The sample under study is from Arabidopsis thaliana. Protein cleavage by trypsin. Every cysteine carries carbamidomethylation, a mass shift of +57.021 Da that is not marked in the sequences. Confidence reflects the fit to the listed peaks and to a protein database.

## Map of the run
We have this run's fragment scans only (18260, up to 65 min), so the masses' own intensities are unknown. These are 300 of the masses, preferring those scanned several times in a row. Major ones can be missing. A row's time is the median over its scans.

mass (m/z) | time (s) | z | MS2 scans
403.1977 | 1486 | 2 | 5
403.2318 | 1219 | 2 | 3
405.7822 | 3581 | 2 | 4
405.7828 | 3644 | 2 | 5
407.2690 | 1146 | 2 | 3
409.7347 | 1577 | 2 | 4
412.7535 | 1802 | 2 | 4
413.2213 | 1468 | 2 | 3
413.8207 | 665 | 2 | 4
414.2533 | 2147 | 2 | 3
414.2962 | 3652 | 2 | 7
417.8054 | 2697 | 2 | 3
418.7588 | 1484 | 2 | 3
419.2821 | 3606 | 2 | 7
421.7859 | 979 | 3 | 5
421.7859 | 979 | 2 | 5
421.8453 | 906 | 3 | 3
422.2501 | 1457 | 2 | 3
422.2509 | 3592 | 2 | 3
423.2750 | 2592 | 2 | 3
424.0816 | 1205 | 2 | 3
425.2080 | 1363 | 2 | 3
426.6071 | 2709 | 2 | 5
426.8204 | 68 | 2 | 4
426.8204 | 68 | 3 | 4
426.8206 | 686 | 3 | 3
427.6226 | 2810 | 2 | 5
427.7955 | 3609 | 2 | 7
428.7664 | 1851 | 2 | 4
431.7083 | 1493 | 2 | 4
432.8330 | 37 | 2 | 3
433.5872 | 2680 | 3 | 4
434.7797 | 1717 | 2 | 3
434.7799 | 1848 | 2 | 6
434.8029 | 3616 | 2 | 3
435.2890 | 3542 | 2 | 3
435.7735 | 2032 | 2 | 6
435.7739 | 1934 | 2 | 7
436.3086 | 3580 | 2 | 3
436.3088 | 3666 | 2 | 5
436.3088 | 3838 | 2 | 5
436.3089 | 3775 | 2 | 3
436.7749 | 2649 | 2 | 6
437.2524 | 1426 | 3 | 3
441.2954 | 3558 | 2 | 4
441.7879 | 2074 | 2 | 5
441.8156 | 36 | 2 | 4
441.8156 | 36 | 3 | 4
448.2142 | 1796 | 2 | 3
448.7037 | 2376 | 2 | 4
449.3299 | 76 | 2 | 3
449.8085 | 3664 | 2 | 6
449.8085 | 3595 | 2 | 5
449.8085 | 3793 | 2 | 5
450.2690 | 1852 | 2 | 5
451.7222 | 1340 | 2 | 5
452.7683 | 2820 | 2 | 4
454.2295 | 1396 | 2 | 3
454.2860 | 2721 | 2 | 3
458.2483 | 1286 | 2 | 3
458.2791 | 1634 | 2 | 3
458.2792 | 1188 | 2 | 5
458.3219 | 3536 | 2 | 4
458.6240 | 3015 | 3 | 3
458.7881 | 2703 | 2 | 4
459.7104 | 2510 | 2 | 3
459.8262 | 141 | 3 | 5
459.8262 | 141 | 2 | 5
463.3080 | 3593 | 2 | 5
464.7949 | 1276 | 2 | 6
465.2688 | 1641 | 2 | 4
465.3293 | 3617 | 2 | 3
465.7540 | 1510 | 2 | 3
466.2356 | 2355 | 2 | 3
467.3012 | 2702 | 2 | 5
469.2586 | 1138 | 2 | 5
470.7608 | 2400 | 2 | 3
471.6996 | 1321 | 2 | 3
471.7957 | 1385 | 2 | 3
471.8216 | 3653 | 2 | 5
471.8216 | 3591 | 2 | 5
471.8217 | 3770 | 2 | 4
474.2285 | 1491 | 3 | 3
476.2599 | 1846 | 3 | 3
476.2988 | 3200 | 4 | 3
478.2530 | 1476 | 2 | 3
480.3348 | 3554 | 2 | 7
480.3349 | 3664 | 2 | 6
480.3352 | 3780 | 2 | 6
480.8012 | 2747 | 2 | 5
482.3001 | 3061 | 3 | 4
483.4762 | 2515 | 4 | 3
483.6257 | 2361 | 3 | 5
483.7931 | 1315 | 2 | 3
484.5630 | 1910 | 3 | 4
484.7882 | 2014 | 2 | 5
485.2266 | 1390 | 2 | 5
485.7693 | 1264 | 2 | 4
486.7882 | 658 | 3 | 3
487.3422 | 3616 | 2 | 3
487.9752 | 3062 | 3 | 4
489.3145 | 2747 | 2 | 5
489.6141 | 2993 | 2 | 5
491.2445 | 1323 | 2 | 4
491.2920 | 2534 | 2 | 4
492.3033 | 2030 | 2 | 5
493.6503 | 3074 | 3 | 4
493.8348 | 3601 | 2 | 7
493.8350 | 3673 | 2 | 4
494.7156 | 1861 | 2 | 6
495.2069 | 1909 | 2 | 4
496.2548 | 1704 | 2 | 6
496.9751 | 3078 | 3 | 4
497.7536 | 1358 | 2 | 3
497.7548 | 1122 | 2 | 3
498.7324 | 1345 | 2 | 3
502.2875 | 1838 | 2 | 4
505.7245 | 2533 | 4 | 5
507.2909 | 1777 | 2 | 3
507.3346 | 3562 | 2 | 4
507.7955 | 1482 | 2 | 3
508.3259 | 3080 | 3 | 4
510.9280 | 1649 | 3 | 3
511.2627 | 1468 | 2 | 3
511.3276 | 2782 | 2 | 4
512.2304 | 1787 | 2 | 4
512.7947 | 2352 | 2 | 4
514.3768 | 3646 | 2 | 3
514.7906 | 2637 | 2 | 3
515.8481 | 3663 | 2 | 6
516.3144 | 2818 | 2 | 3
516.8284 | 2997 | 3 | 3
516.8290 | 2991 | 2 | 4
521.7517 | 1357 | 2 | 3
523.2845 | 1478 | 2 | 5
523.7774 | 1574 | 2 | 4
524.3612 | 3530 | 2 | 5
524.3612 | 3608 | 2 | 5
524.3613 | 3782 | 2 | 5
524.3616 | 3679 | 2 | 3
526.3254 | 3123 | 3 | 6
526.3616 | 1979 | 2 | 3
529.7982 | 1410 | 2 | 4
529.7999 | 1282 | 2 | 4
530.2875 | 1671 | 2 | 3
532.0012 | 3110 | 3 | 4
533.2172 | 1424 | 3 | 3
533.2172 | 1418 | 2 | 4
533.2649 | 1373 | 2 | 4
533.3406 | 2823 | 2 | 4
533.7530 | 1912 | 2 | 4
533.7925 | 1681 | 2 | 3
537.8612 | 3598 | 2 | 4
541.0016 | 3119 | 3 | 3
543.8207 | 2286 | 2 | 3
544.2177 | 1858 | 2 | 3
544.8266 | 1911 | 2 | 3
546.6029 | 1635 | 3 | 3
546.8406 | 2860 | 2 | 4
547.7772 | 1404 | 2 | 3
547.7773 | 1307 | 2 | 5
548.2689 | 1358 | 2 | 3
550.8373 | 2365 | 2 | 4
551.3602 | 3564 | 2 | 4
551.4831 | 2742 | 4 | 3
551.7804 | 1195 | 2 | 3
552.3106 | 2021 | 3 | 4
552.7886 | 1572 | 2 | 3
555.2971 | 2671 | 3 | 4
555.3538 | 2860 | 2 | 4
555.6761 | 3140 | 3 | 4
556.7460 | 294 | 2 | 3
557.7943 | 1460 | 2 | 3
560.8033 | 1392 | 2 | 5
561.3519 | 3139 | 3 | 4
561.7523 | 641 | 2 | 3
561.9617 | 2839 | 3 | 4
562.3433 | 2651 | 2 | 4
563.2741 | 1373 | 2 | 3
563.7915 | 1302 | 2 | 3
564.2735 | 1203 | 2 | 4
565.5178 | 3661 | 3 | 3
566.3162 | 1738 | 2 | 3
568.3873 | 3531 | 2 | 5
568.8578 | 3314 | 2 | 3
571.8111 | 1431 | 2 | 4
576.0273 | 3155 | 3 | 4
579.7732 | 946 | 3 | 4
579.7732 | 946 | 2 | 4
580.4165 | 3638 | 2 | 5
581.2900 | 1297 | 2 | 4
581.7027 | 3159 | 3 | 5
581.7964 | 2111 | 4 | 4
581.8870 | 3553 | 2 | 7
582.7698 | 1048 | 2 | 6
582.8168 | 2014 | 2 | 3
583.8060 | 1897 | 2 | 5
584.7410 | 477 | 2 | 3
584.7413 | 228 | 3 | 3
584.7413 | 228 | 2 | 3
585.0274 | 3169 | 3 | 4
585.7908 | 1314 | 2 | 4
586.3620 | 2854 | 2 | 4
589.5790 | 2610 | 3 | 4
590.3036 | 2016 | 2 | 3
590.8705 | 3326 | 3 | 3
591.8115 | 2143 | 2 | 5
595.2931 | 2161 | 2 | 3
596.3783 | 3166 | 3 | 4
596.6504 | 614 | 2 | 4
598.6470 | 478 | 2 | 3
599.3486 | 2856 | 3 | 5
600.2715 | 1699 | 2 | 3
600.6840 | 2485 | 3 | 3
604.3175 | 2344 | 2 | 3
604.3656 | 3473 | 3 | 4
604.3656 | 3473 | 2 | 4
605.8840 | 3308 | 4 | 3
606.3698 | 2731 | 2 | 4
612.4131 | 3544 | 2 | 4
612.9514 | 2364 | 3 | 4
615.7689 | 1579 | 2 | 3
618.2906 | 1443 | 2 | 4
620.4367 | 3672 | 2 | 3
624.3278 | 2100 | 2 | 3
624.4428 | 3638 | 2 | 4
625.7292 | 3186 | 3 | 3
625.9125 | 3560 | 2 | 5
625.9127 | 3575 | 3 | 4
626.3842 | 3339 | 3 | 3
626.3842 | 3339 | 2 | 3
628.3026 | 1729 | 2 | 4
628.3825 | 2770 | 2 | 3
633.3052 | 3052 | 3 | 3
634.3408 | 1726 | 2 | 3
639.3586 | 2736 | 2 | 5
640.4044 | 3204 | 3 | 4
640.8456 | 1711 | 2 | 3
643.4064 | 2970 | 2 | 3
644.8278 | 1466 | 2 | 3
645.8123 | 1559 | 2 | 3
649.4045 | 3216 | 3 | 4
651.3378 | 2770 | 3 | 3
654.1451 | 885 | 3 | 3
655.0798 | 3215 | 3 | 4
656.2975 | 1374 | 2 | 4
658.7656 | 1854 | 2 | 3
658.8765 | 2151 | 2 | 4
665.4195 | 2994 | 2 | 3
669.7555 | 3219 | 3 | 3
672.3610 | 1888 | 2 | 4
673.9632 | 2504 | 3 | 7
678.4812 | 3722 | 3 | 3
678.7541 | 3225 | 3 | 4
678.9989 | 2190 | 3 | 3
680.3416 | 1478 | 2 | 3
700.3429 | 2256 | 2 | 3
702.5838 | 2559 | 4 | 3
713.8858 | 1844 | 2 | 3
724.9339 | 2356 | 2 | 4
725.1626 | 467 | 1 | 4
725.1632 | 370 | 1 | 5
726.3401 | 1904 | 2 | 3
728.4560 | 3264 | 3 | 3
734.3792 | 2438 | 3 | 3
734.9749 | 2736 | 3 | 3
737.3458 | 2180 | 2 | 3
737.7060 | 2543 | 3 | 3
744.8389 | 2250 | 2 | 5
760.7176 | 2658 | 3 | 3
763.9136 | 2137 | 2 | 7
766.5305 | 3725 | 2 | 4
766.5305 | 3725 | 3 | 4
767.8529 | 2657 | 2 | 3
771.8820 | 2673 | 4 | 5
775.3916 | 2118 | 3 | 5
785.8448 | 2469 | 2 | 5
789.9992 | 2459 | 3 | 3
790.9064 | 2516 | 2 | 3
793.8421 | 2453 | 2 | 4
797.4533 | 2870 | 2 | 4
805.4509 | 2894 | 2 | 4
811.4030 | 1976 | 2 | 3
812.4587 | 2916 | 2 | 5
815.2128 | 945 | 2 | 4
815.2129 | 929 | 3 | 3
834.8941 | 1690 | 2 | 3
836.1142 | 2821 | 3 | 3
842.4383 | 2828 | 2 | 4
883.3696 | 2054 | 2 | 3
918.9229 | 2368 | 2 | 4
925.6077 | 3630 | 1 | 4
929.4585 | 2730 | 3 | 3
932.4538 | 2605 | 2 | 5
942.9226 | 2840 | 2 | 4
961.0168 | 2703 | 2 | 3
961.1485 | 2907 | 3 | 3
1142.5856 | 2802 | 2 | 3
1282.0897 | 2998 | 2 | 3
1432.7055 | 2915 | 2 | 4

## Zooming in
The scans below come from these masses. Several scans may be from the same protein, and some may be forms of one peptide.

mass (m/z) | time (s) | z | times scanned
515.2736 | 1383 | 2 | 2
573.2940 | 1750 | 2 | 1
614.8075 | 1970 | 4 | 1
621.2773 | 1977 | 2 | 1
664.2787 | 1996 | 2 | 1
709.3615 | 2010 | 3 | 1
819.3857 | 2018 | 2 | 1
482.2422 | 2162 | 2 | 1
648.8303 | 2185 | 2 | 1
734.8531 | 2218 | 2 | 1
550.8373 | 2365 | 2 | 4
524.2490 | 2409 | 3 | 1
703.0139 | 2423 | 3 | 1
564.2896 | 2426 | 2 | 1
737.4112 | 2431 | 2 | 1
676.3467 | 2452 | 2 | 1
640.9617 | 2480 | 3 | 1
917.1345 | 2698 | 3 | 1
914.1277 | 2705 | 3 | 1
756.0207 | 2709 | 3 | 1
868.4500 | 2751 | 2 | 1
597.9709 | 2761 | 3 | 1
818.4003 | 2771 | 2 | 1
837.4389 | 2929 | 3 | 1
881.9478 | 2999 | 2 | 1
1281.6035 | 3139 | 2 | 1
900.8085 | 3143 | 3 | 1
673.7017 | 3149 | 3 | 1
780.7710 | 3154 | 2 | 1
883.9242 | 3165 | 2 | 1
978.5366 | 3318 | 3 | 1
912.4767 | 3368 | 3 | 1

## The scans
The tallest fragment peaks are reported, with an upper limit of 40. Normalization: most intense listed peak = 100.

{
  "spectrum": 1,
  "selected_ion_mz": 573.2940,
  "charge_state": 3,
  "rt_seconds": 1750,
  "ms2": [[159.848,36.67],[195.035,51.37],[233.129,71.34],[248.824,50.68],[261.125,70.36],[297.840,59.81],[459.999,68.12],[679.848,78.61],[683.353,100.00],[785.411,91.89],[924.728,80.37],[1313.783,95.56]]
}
Best match: unidentified

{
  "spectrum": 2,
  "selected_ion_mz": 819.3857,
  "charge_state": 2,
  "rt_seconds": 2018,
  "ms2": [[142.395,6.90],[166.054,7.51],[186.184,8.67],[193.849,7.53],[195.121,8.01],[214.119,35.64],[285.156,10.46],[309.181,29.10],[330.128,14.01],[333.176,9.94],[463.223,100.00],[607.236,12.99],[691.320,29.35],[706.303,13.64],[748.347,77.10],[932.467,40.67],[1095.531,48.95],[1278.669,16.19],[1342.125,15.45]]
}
Best match: VNAEEYIAGPSSSADK 90%
Source protein: KRR-R motif-containing protein 1 (AT9943_LOCUS18663, A0A7G2F802)
Peak assignments: b2 = 214.119; b3 = 285.156; int(AEE) = 330.128; y3 = 333.176; y7 = 691.320; b6 = 706.303; y8 = 748.347; y10 = 932.467; y11 = 1095.531

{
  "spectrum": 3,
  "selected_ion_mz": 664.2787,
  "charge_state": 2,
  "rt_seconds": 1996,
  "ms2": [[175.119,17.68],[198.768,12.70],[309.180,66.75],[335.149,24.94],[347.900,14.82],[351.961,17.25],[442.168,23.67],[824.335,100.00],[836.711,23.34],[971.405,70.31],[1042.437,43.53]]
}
Best match: GNNAFCSLECR 99%
Source protein: Protein INCREASED RESISTANCE TO MYZUS PERSICAE 1 (IRM1, Q9LV75)
Peak assignments: y1 = 175.119; y2 = 335.149; y6 = 824.335; y7 = 971.405; y8 = 1042.437

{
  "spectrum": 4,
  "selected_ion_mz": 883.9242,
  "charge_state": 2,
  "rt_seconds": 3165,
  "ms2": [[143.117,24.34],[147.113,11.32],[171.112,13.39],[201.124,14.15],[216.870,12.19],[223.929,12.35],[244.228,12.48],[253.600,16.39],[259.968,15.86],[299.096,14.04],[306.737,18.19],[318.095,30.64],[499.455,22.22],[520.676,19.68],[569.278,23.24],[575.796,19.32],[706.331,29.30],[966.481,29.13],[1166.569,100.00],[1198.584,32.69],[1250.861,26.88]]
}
Best match: GISDDLAEFLHQYMK 90%
Source protein: Defective in cullin neddylation protein (AT9943_LOCUS1372, A0A7G2DTI4)
Peak assignments: a2 = 143.117; y1 = 147.113; b2 = 171.112; int(IS) = 201.124; int(SDD) = 318.095; y4 = 569.278; y5 = 706.331; y7 = 966.481; y9 = 1166.569; b11 = 1198.584

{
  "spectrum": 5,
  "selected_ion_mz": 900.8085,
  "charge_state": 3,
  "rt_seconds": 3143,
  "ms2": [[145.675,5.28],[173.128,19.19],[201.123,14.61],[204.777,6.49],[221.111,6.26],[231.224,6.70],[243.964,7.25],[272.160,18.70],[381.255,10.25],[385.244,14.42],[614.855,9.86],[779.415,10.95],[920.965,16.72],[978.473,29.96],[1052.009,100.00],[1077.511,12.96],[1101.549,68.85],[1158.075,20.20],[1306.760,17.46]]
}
Best match: TVALLVFDDASTCPVKELLDLSHR via the M+1 peak 90%
Source protein: Protein GID8 homolog (GID8, Q84WK5)
Peak assignments: a2 = 173.128; b2 = 201.123; b3 = 272.160; b4 = 385.244; y16²⁺ = 920.965; y17²⁺ = 978.473; y18²⁺ = 1052.009; y19²⁺ = 1101.549; y20²⁺ = 1158.075; y11 = 1306.760

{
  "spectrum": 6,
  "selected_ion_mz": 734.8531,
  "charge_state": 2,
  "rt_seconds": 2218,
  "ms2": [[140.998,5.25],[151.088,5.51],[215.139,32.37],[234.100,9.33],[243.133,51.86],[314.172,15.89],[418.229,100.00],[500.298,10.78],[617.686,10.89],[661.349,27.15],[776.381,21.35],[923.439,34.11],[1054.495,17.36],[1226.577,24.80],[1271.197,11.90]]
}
Best match: IEATMFDGSVPSSK 99%
Source protein: Defective in cullin neddylation protein (AT9943_LOCUS1372, A0A7G2DTI4)
Peak assignments: a2 = 215.139; b2 = 243.133; b3 = 314.172; y4 = 418.229; y7 = 661.349; y8 = 776.381; y9 = 923.439; y10 = 1054.495; y12 = 1226.577

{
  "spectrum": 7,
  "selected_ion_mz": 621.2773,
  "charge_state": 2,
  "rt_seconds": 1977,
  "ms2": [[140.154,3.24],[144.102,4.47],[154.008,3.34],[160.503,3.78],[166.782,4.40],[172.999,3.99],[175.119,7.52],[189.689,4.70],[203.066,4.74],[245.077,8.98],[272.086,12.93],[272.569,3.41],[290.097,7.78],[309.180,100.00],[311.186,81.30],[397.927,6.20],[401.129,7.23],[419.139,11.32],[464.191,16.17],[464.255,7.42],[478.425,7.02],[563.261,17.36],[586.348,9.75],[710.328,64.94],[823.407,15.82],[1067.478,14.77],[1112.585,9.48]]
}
Best match: SSDEIFVCER 99%
Source protein: Uncharacterized protein At5g64816 (At5g64816, Q8L8Q8)
Peak assignments: y1 = 175.119; b3-H2O = 272.086; b3 = 290.097; b4-H2O = 401.129; b4 = 419.139; y3 = 464.191; y4 = 563.261; y5 = 710.328; y6 = 823.407; y8 = 1067.478

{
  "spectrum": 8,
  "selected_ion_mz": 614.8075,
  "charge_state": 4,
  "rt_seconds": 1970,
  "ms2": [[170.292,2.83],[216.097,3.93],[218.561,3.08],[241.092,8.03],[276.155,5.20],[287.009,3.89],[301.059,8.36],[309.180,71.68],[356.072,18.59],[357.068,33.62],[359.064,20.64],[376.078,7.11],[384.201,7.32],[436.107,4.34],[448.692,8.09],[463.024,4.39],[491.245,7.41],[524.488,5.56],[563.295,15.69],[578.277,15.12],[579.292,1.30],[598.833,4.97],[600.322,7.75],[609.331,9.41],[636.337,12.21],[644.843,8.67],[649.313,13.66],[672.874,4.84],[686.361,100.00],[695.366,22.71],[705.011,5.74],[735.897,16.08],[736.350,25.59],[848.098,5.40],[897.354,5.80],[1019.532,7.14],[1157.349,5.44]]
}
Best match: FVHAQVIHSPTATVACSASSQEK via the M+1 peak 99%
Source protein: At5g27820 (At5g27820, Q8LDK5)
Peak assignments: int(SQ) = 216.097; y2 = 276.155; b3 = 384.201; y8²⁺ = 448.692; y4 = 491.245; y5 = 578.277; b11-H2O²⁺ = 600.322; b12²⁺ = 644.843; y6 = 649.313; b13-H2O²⁺ = 686.361; b13²⁺ = 695.366; b14-H2O²⁺ = 735.897; y7 = 736.350; b9 = 1019.532

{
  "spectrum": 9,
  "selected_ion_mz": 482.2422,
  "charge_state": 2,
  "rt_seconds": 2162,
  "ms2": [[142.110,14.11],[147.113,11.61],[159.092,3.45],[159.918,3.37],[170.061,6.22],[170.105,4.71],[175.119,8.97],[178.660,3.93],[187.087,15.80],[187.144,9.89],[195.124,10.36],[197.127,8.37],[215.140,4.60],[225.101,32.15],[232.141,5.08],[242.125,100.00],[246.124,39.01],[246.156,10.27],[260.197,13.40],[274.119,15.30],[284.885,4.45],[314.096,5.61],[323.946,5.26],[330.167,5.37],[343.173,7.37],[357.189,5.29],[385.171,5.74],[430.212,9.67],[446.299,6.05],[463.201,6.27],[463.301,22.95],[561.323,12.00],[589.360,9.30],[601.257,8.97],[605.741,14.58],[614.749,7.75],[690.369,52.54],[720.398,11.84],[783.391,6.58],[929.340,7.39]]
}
Best match: SWEDSVLK 98%
Source protein: Thioredoxin M3, chloroplastic (GAT1, Q9SEU7)
Peak assignments: y1 = 147.113; immonium W = 159.092; y4-NH3²⁺ = 215.140; a2 = 246.124; y2 = 260.197; b2 = 274.119; y7-NH3²⁺ = 430.212; y4 = 446.299; y5 = 561.323; y6 = 690.369

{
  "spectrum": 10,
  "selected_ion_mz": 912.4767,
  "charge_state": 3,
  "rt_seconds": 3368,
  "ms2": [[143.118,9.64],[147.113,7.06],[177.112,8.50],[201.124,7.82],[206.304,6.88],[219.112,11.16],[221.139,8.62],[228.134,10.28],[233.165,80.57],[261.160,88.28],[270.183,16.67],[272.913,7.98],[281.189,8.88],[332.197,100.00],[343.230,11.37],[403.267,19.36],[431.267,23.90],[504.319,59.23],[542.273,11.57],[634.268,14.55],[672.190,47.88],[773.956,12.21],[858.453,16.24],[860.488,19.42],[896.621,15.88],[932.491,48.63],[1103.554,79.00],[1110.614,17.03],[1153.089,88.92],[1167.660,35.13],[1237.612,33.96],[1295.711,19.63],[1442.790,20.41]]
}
Best match: LFAVVDDIFCLFQGHIENLPFLK 99%
Source protein: DUF3700 domain-containing protein (At5g43830, A0A178U6D3)
Peak assignments: y1 = 147.113; int(FA) = 219.112; int(NL) = 228.134; a2 = 233.165; b2 = 261.160; int(AVV) = 270.183; b3 = 332.197; a4 = 403.267; b4 = 431.267; y4 = 504.319; y14²⁺ = 858.453; y7 = 860.488; y18²⁺ = 1103.554; y19²⁺ = 1153.089; y10 = 1167.660; y11 = 1295.711; y12 = 1442.790

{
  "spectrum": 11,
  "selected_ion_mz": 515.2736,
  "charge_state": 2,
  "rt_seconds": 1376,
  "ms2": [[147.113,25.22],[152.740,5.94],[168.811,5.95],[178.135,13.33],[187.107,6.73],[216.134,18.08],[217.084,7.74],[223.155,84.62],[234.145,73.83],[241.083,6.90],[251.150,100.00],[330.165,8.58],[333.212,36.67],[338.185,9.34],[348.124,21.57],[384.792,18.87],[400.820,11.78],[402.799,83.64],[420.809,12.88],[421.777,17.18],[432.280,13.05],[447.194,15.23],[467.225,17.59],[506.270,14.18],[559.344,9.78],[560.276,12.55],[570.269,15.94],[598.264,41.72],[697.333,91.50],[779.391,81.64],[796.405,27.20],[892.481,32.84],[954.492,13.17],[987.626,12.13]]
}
Best match: HLSEMVVSK 99%
Source protein: 26S proteasome non-ATPase regulatory subunit 12 homolog A (RPN5A, Q9FIB6) (or a close relative)
Peak assignments: y1 = 147.113; int(VS) = 187.107; y2-H2O = 216.134; int(SE) = 217.084; a2 = 223.155; y2 = 234.145; b2 = 251.150; int(LSE) = 330.165; y3 = 333.212; b3 = 338.185; int(SEM) = 348.124; y4 = 432.280; int(SEMV) = 447.194; b4 = 467.225; precursor-H2O²⁺ = 506.270; a5 = 570.269; b5 = 598.264; b6 = 697.333; y7 = 779.391; b7 = 796.405; y8 = 892.481

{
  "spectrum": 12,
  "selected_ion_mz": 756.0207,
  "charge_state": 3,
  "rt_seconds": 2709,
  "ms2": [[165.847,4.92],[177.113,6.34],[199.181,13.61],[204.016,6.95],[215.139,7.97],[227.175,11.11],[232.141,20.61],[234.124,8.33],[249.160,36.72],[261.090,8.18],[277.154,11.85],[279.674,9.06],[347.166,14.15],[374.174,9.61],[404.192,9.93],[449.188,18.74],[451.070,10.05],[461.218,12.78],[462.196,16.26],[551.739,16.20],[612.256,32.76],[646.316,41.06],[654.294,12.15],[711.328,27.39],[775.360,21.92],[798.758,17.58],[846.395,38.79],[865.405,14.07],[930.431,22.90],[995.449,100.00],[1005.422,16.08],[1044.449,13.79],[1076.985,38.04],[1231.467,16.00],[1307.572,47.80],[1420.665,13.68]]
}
Best match: LYMEARPMEEGLAEAIDDGR 99%
Source protein: Elongation factor 2 (LOS1, Q9ASR1)
Peak assignments: y2 = 232.141; a2 = 249.160; int(ME) = 261.090; b2 = 277.154; y3 = 347.166; b6-NH3²⁺ = 374.174; y4 = 462.196; y6 = 646.316; b11²⁺ = 654.294; y7 = 775.360; y8 = 846.395; y16²⁺ = 865.405; y18²⁺ = 995.449; y19²⁺ = 1076.985; b11 = 1307.572; b12 = 1420.665

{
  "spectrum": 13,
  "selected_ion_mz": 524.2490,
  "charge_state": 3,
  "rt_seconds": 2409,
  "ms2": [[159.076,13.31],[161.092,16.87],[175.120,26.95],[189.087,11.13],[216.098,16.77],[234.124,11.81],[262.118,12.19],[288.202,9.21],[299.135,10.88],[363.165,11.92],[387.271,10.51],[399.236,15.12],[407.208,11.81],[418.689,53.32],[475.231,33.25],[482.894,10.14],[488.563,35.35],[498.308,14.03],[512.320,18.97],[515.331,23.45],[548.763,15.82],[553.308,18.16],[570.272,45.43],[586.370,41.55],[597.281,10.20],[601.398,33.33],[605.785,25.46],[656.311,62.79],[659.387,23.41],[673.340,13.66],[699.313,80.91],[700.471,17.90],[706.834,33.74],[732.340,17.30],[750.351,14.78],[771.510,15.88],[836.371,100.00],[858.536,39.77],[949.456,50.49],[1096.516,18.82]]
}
Best match: ASTTNFLHEYMTR 99%
Source protein: Uncharacterized protein At2g39795, mitochondrial (At2g39795, Q8W487)
Peak assignments: b2 = 159.076; int(ST-CO) = 161.092; y1 = 175.120; int(ST) = 189.087; int(TN) = 216.098; int(NF-CO) = 234.124; int(NF) = 262.118; int(TNF) = 363.165; y3 = 407.208; y6²⁺ = 418.689; y7²⁺ = 475.231; y8²⁺ = 548.763; y4 = 570.272; y9²⁺ = 605.785; y10²⁺ = 656.311; y5 = 699.313; y11²⁺ = 706.834; y12²⁺ = 750.351; y6 = 836.371; y7 = 949.456; y8 = 1096.516
Looks chimeric with: RELIFKEDGQEYAQVLR (4+), giving y2 = 288.202; y3 = 387.271; b3 = 399.236; b4 = 512.320; y4 = 515.331; y5 = 586.370; b5 = 659.387

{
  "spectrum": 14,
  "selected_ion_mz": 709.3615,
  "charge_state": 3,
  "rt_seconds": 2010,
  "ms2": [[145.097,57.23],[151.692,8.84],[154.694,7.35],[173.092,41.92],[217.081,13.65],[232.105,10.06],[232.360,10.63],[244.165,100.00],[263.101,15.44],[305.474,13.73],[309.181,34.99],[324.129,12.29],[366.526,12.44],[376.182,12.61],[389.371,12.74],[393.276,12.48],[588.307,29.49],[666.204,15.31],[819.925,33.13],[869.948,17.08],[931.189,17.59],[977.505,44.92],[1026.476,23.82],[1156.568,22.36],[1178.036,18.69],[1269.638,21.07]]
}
Best match: TASEVNAAILTSQSHEKDPK 90%
Source protein: Protein GID8 homolog (GID8, Q84WK5)
Peak assignments: a2 = 145.097; b2 = 173.092; int(SE) = 217.081; y2 = 244.165; y15²⁺ = 819.925; y18²⁺ = 977.505; y10 = 1156.568; y11 = 1269.638

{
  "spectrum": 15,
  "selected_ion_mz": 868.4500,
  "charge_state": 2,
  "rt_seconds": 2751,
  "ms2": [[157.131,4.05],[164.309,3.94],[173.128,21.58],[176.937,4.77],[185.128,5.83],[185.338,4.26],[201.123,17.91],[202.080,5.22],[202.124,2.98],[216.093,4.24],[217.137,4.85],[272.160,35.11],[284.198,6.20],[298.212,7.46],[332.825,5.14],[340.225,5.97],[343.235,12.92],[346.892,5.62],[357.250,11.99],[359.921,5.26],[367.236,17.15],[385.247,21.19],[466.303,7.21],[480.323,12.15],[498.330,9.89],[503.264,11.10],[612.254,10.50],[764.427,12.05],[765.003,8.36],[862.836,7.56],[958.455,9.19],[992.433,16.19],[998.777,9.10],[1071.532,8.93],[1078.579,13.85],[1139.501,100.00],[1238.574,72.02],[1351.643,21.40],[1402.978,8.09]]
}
Best match: TVALLVFDDASTCPVK 99%
Source protein: Protein GID8 homolog (GID8, Q84WK5)
Peak assignments: a2 = 173.128; int(AL) = 185.128; b2 = 201.123; b3 = 272.160; int(VAL) = 284.198; int(ALL) = 298.212; y3 = 343.235; a4 = 357.250; b4-H2O = 367.236; b4 = 385.247; b5-H2O = 480.323; b5 = 498.330; y4 = 503.264; y9 = 992.433; y10 = 1139.501; y11 = 1238.574; y12 = 1351.643

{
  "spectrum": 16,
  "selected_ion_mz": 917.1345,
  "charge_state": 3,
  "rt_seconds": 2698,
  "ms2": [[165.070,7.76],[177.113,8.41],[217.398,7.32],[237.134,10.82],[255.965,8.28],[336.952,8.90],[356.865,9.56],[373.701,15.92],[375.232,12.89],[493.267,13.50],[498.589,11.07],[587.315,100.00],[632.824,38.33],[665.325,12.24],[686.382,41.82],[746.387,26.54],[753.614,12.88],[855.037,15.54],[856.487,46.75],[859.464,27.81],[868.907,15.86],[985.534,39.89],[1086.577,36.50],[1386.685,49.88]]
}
Best match: HVSHSVVLGSFNVGDQTEGIVPDLSR 90%
Source protein: Ubiquitin-like domain-containing protein (Q9FH07)
Peak assignments: b2 = 237.134; b7²⁺ = 373.701; y3 = 375.232; y9²⁺ = 493.267; y5 = 587.315; b12²⁺ = 632.824; y12²⁺ = 665.325; y6 = 686.382; b7 = 746.387; y8 = 856.487; b8 = 859.464; y9 = 985.534; y10 = 1086.577; y13 = 1386.685

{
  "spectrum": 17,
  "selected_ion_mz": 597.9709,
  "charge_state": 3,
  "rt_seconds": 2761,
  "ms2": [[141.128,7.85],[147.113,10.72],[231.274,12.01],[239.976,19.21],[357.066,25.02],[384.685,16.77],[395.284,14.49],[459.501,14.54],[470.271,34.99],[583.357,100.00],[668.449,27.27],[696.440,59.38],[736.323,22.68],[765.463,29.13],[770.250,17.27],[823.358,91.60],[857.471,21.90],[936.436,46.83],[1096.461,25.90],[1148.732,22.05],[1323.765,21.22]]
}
Best match: RLAELLCLSMEEAEK 99%
Source protein: 26S proteasome non-ATPase regulatory subunit 12 homolog A (RPN5A, Q9FIB6)
Peak assignments: y1 = 147.113; b4 = 470.271; b5 = 583.357; a6 = 668.449; b6 = 696.440; y6 = 736.323; y7 = 823.358; y8 = 936.436; y9 = 1096.461

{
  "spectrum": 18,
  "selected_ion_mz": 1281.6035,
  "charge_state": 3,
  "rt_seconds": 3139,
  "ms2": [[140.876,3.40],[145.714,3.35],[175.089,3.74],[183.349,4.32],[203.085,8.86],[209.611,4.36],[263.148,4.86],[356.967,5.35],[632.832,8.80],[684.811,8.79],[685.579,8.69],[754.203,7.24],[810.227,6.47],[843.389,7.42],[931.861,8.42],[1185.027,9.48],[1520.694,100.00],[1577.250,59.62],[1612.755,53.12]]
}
Best match: AMVENAAISQDELVNELCCDEALSQEYAELLRR via the M+3 peak 60%
Source protein: Ubiquitin-like domain-containing protein (Q9FH07), if the peptide is right
Peak assignments: a2 = 175.089; b2 = 203.085; y10²⁺ = 632.832; y19²⁺ = 1185.027; y25²⁺ = 1520.694; y26²⁺ = 1577.250; y27²⁺ = 1612.755

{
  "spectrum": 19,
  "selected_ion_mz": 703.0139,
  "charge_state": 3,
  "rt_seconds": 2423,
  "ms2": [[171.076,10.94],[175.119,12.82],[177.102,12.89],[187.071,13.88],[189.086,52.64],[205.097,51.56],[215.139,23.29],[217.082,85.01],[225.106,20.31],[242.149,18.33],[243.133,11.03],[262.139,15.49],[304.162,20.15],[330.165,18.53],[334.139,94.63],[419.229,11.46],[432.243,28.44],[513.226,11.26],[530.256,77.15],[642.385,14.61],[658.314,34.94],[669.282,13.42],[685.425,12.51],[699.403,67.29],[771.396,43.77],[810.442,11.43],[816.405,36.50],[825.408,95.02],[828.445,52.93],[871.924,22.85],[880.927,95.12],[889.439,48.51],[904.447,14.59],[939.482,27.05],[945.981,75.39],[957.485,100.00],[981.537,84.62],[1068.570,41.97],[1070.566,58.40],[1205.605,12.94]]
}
Best match: SEIQSELDHSPILQPEER 99%
Source protein: Defective in cullin neddylation protein (AT9943_LOCUS1372, A0A7G2DTI4)
Peak assignments: y1 = 175.119; a2 = 189.086; int(EI-CO) = 215.139; b2 = 217.082; int(IQ) = 242.149; int(EI) = 243.133; y2 = 304.162; b3 = 330.165; y4-NH3 = 513.226; y4 = 530.256; y5 = 658.314; y6 = 771.396; y14-H2O²⁺ = 816.405; y14²⁺ = 825.408; y15-NH3²⁺ = 880.927; y15²⁺ = 889.439; y16²⁺ = 945.981; y8 = 981.537; y9 = 1068.570

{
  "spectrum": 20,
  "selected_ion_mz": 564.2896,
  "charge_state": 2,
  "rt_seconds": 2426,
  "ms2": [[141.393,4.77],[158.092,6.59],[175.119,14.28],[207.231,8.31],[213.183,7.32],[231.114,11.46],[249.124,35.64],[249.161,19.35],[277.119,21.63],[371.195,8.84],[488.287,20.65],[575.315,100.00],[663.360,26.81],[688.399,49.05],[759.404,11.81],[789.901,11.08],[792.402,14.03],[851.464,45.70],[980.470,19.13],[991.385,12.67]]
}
Best match: EFYISAIER 99%
Source protein: Thioredoxin M3, chloroplastic (GAT1, Q9SEU7)
Peak assignments: y1-NH3 = 158.092; y1 = 175.119; a2 = 249.124; b2 = 277.119; y4 = 488.287; y5 = 575.315; y6 = 688.399; y7 = 851.464

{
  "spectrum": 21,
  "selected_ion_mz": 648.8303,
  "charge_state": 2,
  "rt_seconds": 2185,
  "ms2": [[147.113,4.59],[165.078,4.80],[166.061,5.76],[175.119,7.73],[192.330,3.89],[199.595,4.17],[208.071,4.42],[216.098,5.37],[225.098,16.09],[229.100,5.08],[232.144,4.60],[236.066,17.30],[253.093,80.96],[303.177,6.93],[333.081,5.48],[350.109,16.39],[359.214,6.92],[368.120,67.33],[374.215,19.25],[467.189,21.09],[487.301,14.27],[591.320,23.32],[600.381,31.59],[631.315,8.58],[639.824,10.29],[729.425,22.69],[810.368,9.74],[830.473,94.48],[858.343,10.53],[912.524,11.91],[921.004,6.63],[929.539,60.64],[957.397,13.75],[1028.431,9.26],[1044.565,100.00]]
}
Best match: DHDVTELIAAGR 99%
Source protein: Large ribosomal subunit protein P2x (RPP2C, Q9LH85)
Peak assignments: y1 = 175.119; a2 = 225.098; y2 = 232.144; b2 = 253.093; y3 = 303.177; b3-H2O = 350.109; b3 = 368.120; y4 = 374.215; b4 = 467.189; y5 = 487.301; y11²⁺ = 591.320; y6 = 600.381; precursor-H2O²⁺ = 639.824; y7 = 729.425; b7 = 810.368; y8 = 830.473; y9-NH3 = 912.524; y9 = 929.539; y10 = 1044.565

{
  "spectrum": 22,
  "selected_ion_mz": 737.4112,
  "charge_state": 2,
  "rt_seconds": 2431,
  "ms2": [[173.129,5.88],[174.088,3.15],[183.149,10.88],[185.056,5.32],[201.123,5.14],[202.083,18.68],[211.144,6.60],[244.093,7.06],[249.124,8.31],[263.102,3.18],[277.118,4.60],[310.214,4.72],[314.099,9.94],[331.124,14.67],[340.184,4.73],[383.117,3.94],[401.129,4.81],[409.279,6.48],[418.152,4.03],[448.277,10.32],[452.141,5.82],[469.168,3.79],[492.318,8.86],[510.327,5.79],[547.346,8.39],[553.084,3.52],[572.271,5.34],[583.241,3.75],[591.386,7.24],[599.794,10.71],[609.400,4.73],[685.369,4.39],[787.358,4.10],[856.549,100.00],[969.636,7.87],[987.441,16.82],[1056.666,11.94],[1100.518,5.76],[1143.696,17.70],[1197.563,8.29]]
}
Best match: SNESSIPLVVTVTK 99%
Source protein: Uncharacterized protein At2g39795, mitochondrial (At2g39795, Q8W487)
Peak assignments: int(SI-CO) = 173.129; a2 = 174.088; int(IP-CO) = 183.149; b2-NH3 = 185.056; int(SI) = 201.123; b2 = 202.083; int(IP) = 211.144; int(NE) = 244.093; int(PLV) = 310.214; b3-NH3 = 314.099; b3 = 331.124; b4-NH3 = 401.129; int(PLVV) = 409.279; b4 = 418.152; y4 = 448.277; int(PLVVT) = 510.327; y5 = 547.346; int(PLVVTV) = 609.400; y8 = 856.549; y9 = 969.636; y10 = 1056.666; y11 = 1143.696

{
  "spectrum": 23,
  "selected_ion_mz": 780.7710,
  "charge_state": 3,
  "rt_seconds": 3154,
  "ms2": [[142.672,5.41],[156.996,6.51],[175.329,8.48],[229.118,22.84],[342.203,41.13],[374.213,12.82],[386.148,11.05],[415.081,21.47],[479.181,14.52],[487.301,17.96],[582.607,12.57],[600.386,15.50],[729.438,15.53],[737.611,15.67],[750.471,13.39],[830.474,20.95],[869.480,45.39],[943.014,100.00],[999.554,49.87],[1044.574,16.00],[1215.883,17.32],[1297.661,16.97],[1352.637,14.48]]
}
Best match: IDLLFSLIKDHDVTELIAAGR via the M+1 peak 99%
Source protein: Large ribosomal subunit protein P2x (RPP2C, Q9LH85)
Peak assignments: b2 = 229.118; b3 = 342.203; y4 = 374.213; y5 = 487.301; y6 = 600.386; y8 = 830.474; y16²⁺ = 869.480; y17²⁺ = 943.014; y18²⁺ = 999.554; y10 = 1044.574

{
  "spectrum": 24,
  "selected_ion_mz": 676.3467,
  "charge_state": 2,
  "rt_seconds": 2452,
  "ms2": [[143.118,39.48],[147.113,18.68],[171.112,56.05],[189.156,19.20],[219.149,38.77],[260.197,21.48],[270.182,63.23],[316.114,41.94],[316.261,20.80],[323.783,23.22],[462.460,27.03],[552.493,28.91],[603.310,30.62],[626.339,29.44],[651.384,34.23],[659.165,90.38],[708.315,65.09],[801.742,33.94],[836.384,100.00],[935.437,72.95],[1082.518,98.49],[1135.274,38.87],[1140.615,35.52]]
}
Best match: GLVFVQCAGCLK 99%
Source protein: F24J5.3 (F14K14.16, Q9S7X9)
Peak assignments: a2 = 143.118; y1 = 147.113; b2 = 171.112; y2 = 260.197; b3 = 270.182; y6 = 708.315; y7 = 836.384; y8 = 935.437; y9 = 1082.518

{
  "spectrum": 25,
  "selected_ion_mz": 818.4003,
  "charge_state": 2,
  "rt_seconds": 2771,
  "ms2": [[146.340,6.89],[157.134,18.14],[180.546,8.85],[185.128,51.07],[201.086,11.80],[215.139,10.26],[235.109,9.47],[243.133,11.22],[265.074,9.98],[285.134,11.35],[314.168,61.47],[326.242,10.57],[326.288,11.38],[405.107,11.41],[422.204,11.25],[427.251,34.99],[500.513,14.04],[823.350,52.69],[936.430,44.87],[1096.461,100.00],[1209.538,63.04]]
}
Against scan 17, this peptide measures about 156.10 Da lighter. Shared peaks include that scan's y7, y8 and y9. Moved by the same mass: scan 17's b4 to 314.168 (b3 here), b5 to 427.251 (b4 here).
Best match: LAELLCLSMEEAEK 90%
Source protein: 26S proteasome non-ATPase regulatory subunit 12 homolog A (RPN5A, Q9FIB6)
Peak assignments: a2 = 157.134; b2 = 185.128; int(AE) = 201.086; int(EL-CO) = 215.139; int(EL) = 243.133; b3 = 314.168; b4 = 427.251; y7 = 823.350; y8 = 936.430; y9 = 1096.461; y10 = 1209.538

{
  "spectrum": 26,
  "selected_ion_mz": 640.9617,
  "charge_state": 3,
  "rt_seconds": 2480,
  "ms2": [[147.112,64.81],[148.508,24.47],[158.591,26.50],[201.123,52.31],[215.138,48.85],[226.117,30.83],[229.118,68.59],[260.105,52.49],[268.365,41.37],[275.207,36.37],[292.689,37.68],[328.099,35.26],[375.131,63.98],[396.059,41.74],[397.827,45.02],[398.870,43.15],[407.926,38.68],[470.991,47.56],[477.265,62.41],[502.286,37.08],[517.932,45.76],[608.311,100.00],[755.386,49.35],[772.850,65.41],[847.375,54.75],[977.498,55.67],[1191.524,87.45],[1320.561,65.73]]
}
Best match: IDMQLESGEYFMSDKK 99%
Source protein: KRR-R motif-containing protein 1 (AT9943_LOCUS18663, A0A7G2F802)
Peak assignments: y1 = 147.112; a2 = 201.123; b2 = 229.118; int(MQ) = 260.105; y2 = 275.207; int(DMQ) = 375.131; y4 = 477.265; y5 = 608.311; y6 = 755.386; y13-NH3²⁺ = 772.850; y10 = 1191.524; y11 = 1320.561

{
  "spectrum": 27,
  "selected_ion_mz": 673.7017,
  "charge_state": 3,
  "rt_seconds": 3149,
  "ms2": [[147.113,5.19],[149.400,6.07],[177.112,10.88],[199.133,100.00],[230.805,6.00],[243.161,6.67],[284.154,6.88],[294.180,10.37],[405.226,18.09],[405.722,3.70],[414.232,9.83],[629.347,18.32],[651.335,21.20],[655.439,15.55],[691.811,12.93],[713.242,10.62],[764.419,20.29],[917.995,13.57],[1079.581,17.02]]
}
Best match: LAVHAHPTLSEVLDELFK 90%
Source protein: Dihydrolipoyl dehydrogenase 1, chloroplastic (LPD1, A8MS68)
Peak assignments: y1 = 147.113; y2 = 294.180; b8-H2O²⁺ = 405.226; b8²⁺ = 414.232; b6 = 629.347; y5 = 651.335; y6 = 764.419; y16²⁺ = 917.995; y9 = 1079.581

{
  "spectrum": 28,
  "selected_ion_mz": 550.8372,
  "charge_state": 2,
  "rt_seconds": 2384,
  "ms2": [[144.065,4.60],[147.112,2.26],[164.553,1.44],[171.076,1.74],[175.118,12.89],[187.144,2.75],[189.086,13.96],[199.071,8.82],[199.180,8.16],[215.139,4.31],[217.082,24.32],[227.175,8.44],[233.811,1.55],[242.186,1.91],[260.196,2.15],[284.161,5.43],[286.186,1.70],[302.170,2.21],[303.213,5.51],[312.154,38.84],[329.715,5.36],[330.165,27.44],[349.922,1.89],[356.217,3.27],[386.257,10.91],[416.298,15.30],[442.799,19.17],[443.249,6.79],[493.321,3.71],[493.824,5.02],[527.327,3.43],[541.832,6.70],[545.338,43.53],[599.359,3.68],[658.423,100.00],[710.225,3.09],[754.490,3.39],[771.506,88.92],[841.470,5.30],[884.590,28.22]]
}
Best match: SELIIIKER 95%; alternatively SELIIIEKR 5%
The peaks leave doubt about the order of one residue pair.
Source protein: Kinesin-like protein KIN-7N (KIN7N, Q9S7P3)
Peak assignments for the leading candidate: y1 = 175.118; a2 = 189.086; b2-H2O = 199.071; int(LI-CO) = 199.180; b2 = 217.082; int(LI) = 227.175; int(IK) = 242.186; a3 = 302.170; b3-H2O = 312.154; y5²⁺ = 329.715; b3 = 330.165; int(ELI) = 356.217; y6²⁺ = 386.257; y7²⁺ = 442.799; b4 = 443.249; y4-H2O = 527.327; precursor-H2O²⁺ = 541.832; y4 = 545.338; y5 = 658.423; y6 = 771.506; y7 = 884.590

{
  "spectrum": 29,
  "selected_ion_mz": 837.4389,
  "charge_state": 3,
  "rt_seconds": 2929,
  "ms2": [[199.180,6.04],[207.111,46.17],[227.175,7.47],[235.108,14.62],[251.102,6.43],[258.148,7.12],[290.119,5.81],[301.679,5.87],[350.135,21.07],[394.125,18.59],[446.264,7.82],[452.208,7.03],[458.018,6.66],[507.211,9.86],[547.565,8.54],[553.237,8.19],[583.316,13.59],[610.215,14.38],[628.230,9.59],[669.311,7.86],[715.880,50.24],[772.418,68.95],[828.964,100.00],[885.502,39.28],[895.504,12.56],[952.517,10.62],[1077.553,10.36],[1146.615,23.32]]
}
Best match: SFDYDLIIIGAGVGGHGAALHAVEK 90%
Source protein: Dihydrolipoyl dehydrogenase 1, chloroplastic (LPD1, A8MS68) (or a close relative)
Peak assignments: int(LI-CO) = 199.180; a2 = 207.111; int(LI) = 227.175; b2 = 235.108; y2-H2O = 258.148; b3 = 350.135; int(DYD) = 394.125; y4 = 446.264; int(DYDL) = 507.211; y5 = 583.316; b5-H2O = 610.215; b5 = 628.230; y16²⁺ = 715.880; y17²⁺ = 772.418; y18²⁺ = 828.964; y19²⁺ = 885.502; y9 = 895.504; y12 = 1146.615

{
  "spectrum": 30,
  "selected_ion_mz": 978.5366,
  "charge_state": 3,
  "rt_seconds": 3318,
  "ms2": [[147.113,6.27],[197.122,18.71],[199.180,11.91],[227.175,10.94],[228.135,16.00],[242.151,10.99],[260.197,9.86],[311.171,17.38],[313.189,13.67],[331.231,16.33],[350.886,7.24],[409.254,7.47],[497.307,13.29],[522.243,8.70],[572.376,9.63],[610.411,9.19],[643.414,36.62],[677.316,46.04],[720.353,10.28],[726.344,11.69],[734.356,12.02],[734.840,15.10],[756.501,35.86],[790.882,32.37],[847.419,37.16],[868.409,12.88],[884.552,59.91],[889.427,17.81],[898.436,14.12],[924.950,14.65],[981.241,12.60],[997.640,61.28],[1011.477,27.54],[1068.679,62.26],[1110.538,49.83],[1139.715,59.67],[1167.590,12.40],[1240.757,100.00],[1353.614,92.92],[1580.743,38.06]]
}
Best match: ILACMHGLDVGGEINLTAAIQIAQLALK 99%
Source protein: 26S proteasome non-ATPase regulatory subunit 4 homolog (RPN10, P55034)
Peak assignments: y1 = 147.113; a2 = 199.180; b2 = 227.175; int(IN) = 228.135; int(IQ) = 242.151; y2 = 260.197; int(AIQ) = 313.189; y3 = 331.231; y5 = 572.376; y6 = 643.414; b13²⁺ = 677.316; b6 = 726.344; y7 = 756.501; b15²⁺ = 790.882; b16²⁺ = 847.419; y8 = 884.552; b17-NH3²⁺ = 889.427; b18-NH3²⁺ = 924.950; y9 = 997.640; b9 = 1011.477; y10 = 1068.679; b10 = 1110.538; y11 = 1139.715; y12 = 1240.757; b13 = 1353.614; b15 = 1580.743

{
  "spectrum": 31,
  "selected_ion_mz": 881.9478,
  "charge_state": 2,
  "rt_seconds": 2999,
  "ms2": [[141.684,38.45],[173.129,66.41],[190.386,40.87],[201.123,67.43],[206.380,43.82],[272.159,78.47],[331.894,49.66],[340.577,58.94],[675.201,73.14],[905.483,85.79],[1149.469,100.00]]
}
Best match: SIAVDGSDILTAAMEAAK 60%
Source protein: hypothetical protein (AXX17_At3g44060, A0A178VIM7), if the peptide is right
Peak assignments: a2 = 173.129; b2 = 201.123; b3 = 272.159; y9 = 905.483

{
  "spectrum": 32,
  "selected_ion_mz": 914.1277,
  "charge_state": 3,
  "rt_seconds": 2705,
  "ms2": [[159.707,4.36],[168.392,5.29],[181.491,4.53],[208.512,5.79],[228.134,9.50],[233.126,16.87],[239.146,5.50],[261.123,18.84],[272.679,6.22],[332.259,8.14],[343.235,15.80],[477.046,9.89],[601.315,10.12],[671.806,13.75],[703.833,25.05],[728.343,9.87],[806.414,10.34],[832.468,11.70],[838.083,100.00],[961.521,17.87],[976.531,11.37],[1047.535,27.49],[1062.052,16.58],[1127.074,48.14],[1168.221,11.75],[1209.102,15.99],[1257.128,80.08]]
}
Best match: INPYMSNPCHIELILSEKEEPVK 60%
Source protein: Large ribosomal subunit protein uL22z (RPL17A, Q93VI3) (or a close relative), if the peptide is right
Peak assignments: b2 = 228.134; y3 = 343.235; y5 = 601.315; y14²⁺ = 832.468; y19²⁺ = 1127.074; y21²⁺ = 1257.128

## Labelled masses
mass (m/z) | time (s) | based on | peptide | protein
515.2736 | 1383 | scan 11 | HLSEMVVSK | RPN5A (or a close relative)
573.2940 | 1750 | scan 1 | unknown | -
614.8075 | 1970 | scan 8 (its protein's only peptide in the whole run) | FVHAQVIHSPTATVACSASSQEK via the M+1 peak | At5g27820 (Q8LDK5) (rests on one peptide)
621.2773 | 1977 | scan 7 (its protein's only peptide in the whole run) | SSDEIFVCER | At5g64816 (rests on one peptide)
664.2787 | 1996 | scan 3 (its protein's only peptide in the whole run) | GNNAFCSLECR | IRM1 (rests on one peptide)
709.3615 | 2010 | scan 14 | TASEVNAAILTSQSHEKDPK | GID8
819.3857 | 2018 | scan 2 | VNAEEYIAGPSSSADK | KRR-R motif-containing protein 1 (A0A7G2F802)
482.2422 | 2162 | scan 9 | SWEDSVLK | GAT1
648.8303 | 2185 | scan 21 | DHDVTELIAAGR | RPP2C
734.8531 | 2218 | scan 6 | IEATMFDGSVPSSK | Defective in cullin neddylation protein (A0A7G2DTI4)
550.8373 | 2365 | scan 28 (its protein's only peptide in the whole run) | SELIIIKER | KIN7N (rests on one peptide)
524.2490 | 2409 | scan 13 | ASTTNFLHEYMTR | At2g39795
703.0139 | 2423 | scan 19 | SEIQSELDHSPILQPEER | Defective in cullin neddylation protein (A0A7G2DTI4)
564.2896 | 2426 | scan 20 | EFYISAIER | GAT1
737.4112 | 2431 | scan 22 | SNESSIPLVVTVTK | At2g39795
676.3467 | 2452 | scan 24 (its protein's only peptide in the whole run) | GLVFVQCAGCLK | F14K14.16 (rests on one peptide)
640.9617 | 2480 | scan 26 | IDMQLESGEYFMSDKK | KRR-R motif-containing protein 1 (A0A7G2F802)
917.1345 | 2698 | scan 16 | HVSHSVVLGSFNVGDQTEGIVPDLSR | Ubiquitin-like domain-containing protein (Q9FH07)
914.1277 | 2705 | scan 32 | INPYMSNPCHIELILSEKEEPVK (uncertain) | RPL17A (or a close relative), if the peptide is right
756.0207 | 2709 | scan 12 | LYMEARPMEEGLAEAIDDGR | LOS1
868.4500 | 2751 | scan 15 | TVALLVFDDASTCPVK | GID8
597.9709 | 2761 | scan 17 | RLAELLCLSMEEAEK | RPN5A
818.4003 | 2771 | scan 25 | LAELLCLSMEEAEK | RPN5A
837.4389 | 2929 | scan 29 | SFDYDLIIIGAGVGGHGAALHAVEK | LPD1 (or a close relative)
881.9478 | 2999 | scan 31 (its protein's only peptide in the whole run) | SIAVDGSDILTAAMEAAK (uncertain) | hypothetical protein (A0A178VIM7), if the peptide is right (rests on one peptide)
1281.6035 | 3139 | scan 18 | AMVENAAISQDELVNELCCDEALSQEYAELLRR via the M+3 peak (uncertain) | Ubiquitin-like domain-containing protein (Q9FH07), if the peptide is right
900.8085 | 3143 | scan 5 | TVALLVFDDASTCPVKELLDLSHR via the M+1 peak | GID8
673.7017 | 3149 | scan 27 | LAVHAHPTLSEVLDELFK | LPD1
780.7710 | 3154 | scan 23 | IDLLFSLIKDHDVTELIAAGR via the M+1 peak | RPP2C
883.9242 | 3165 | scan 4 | GISDDLAEFLHQYMK | Defective in cullin neddylation protein (A0A7G2DTI4)
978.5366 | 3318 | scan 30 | ILACMHGLDVGGEINLTAAIQIAQLALK | RPN10
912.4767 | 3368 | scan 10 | LFAVVDDIFCLFQGHIENLPFLK | DUF3700 domain-containing protein (A0A178U6D3)

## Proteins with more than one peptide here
- Scans 2 and 26: 2 peptides of KRR-R motif-containing protein 1 (AT9943_LOCUS18663, A0A7G2F802). These scans cover residues 276-291 and 366-381 of its 1776 residues.
- Scans 4, 6 and 19: 3 peptides of Defective in cullin neddylation protein (AT9943_LOCUS1372, A0A7G2DTI4). These scans cover residues 342-359, 388-401 and 481-495 of its 516 residues.
- Scans 5, 14 and 15: 3 peptides of Protein GID8 homolog (GID8, Q84WK5). These scans cover residues 161-184 and 187-206 of its 243 residues.
- Scans 9 and 20: 2 peptides of Thioredoxin M3, chloroplastic (GAT1, Q9SEU7). These scans cover residues 75-82 and 161-169 of its 173 residues.
- Scans 11, 17 and 25: 3 peptides of 26S proteasome non-ATPase regulatory subunit 12 homolog A (RPN5A, Q9FIB6). These scans cover residues 360-383 of its 442 residues. 1 of the peptides could also come from a close relative.
- Scans 13 and 22: 2 peptides of Uncharacterized protein At2g39795, mitochondrial (At2g39795, Q8W487). These scans cover residues 142-155 and 219-231 of its 250 residues.
- Scans 21 and 23: 2 peptides of Large ribosomal subunit protein P2x (RPP2C, Q9LH85). These scans cover residues 39-59 of its 115 residues.
- Scans 27 and 29: 2 peptides of Dihydrolipoyl dehydrogenase 1, chloroplastic (LPD1, A8MS68). These scans cover residues 84-108 and 534-551 of its 623 residues. 1 of the peptides could also come from a close relative.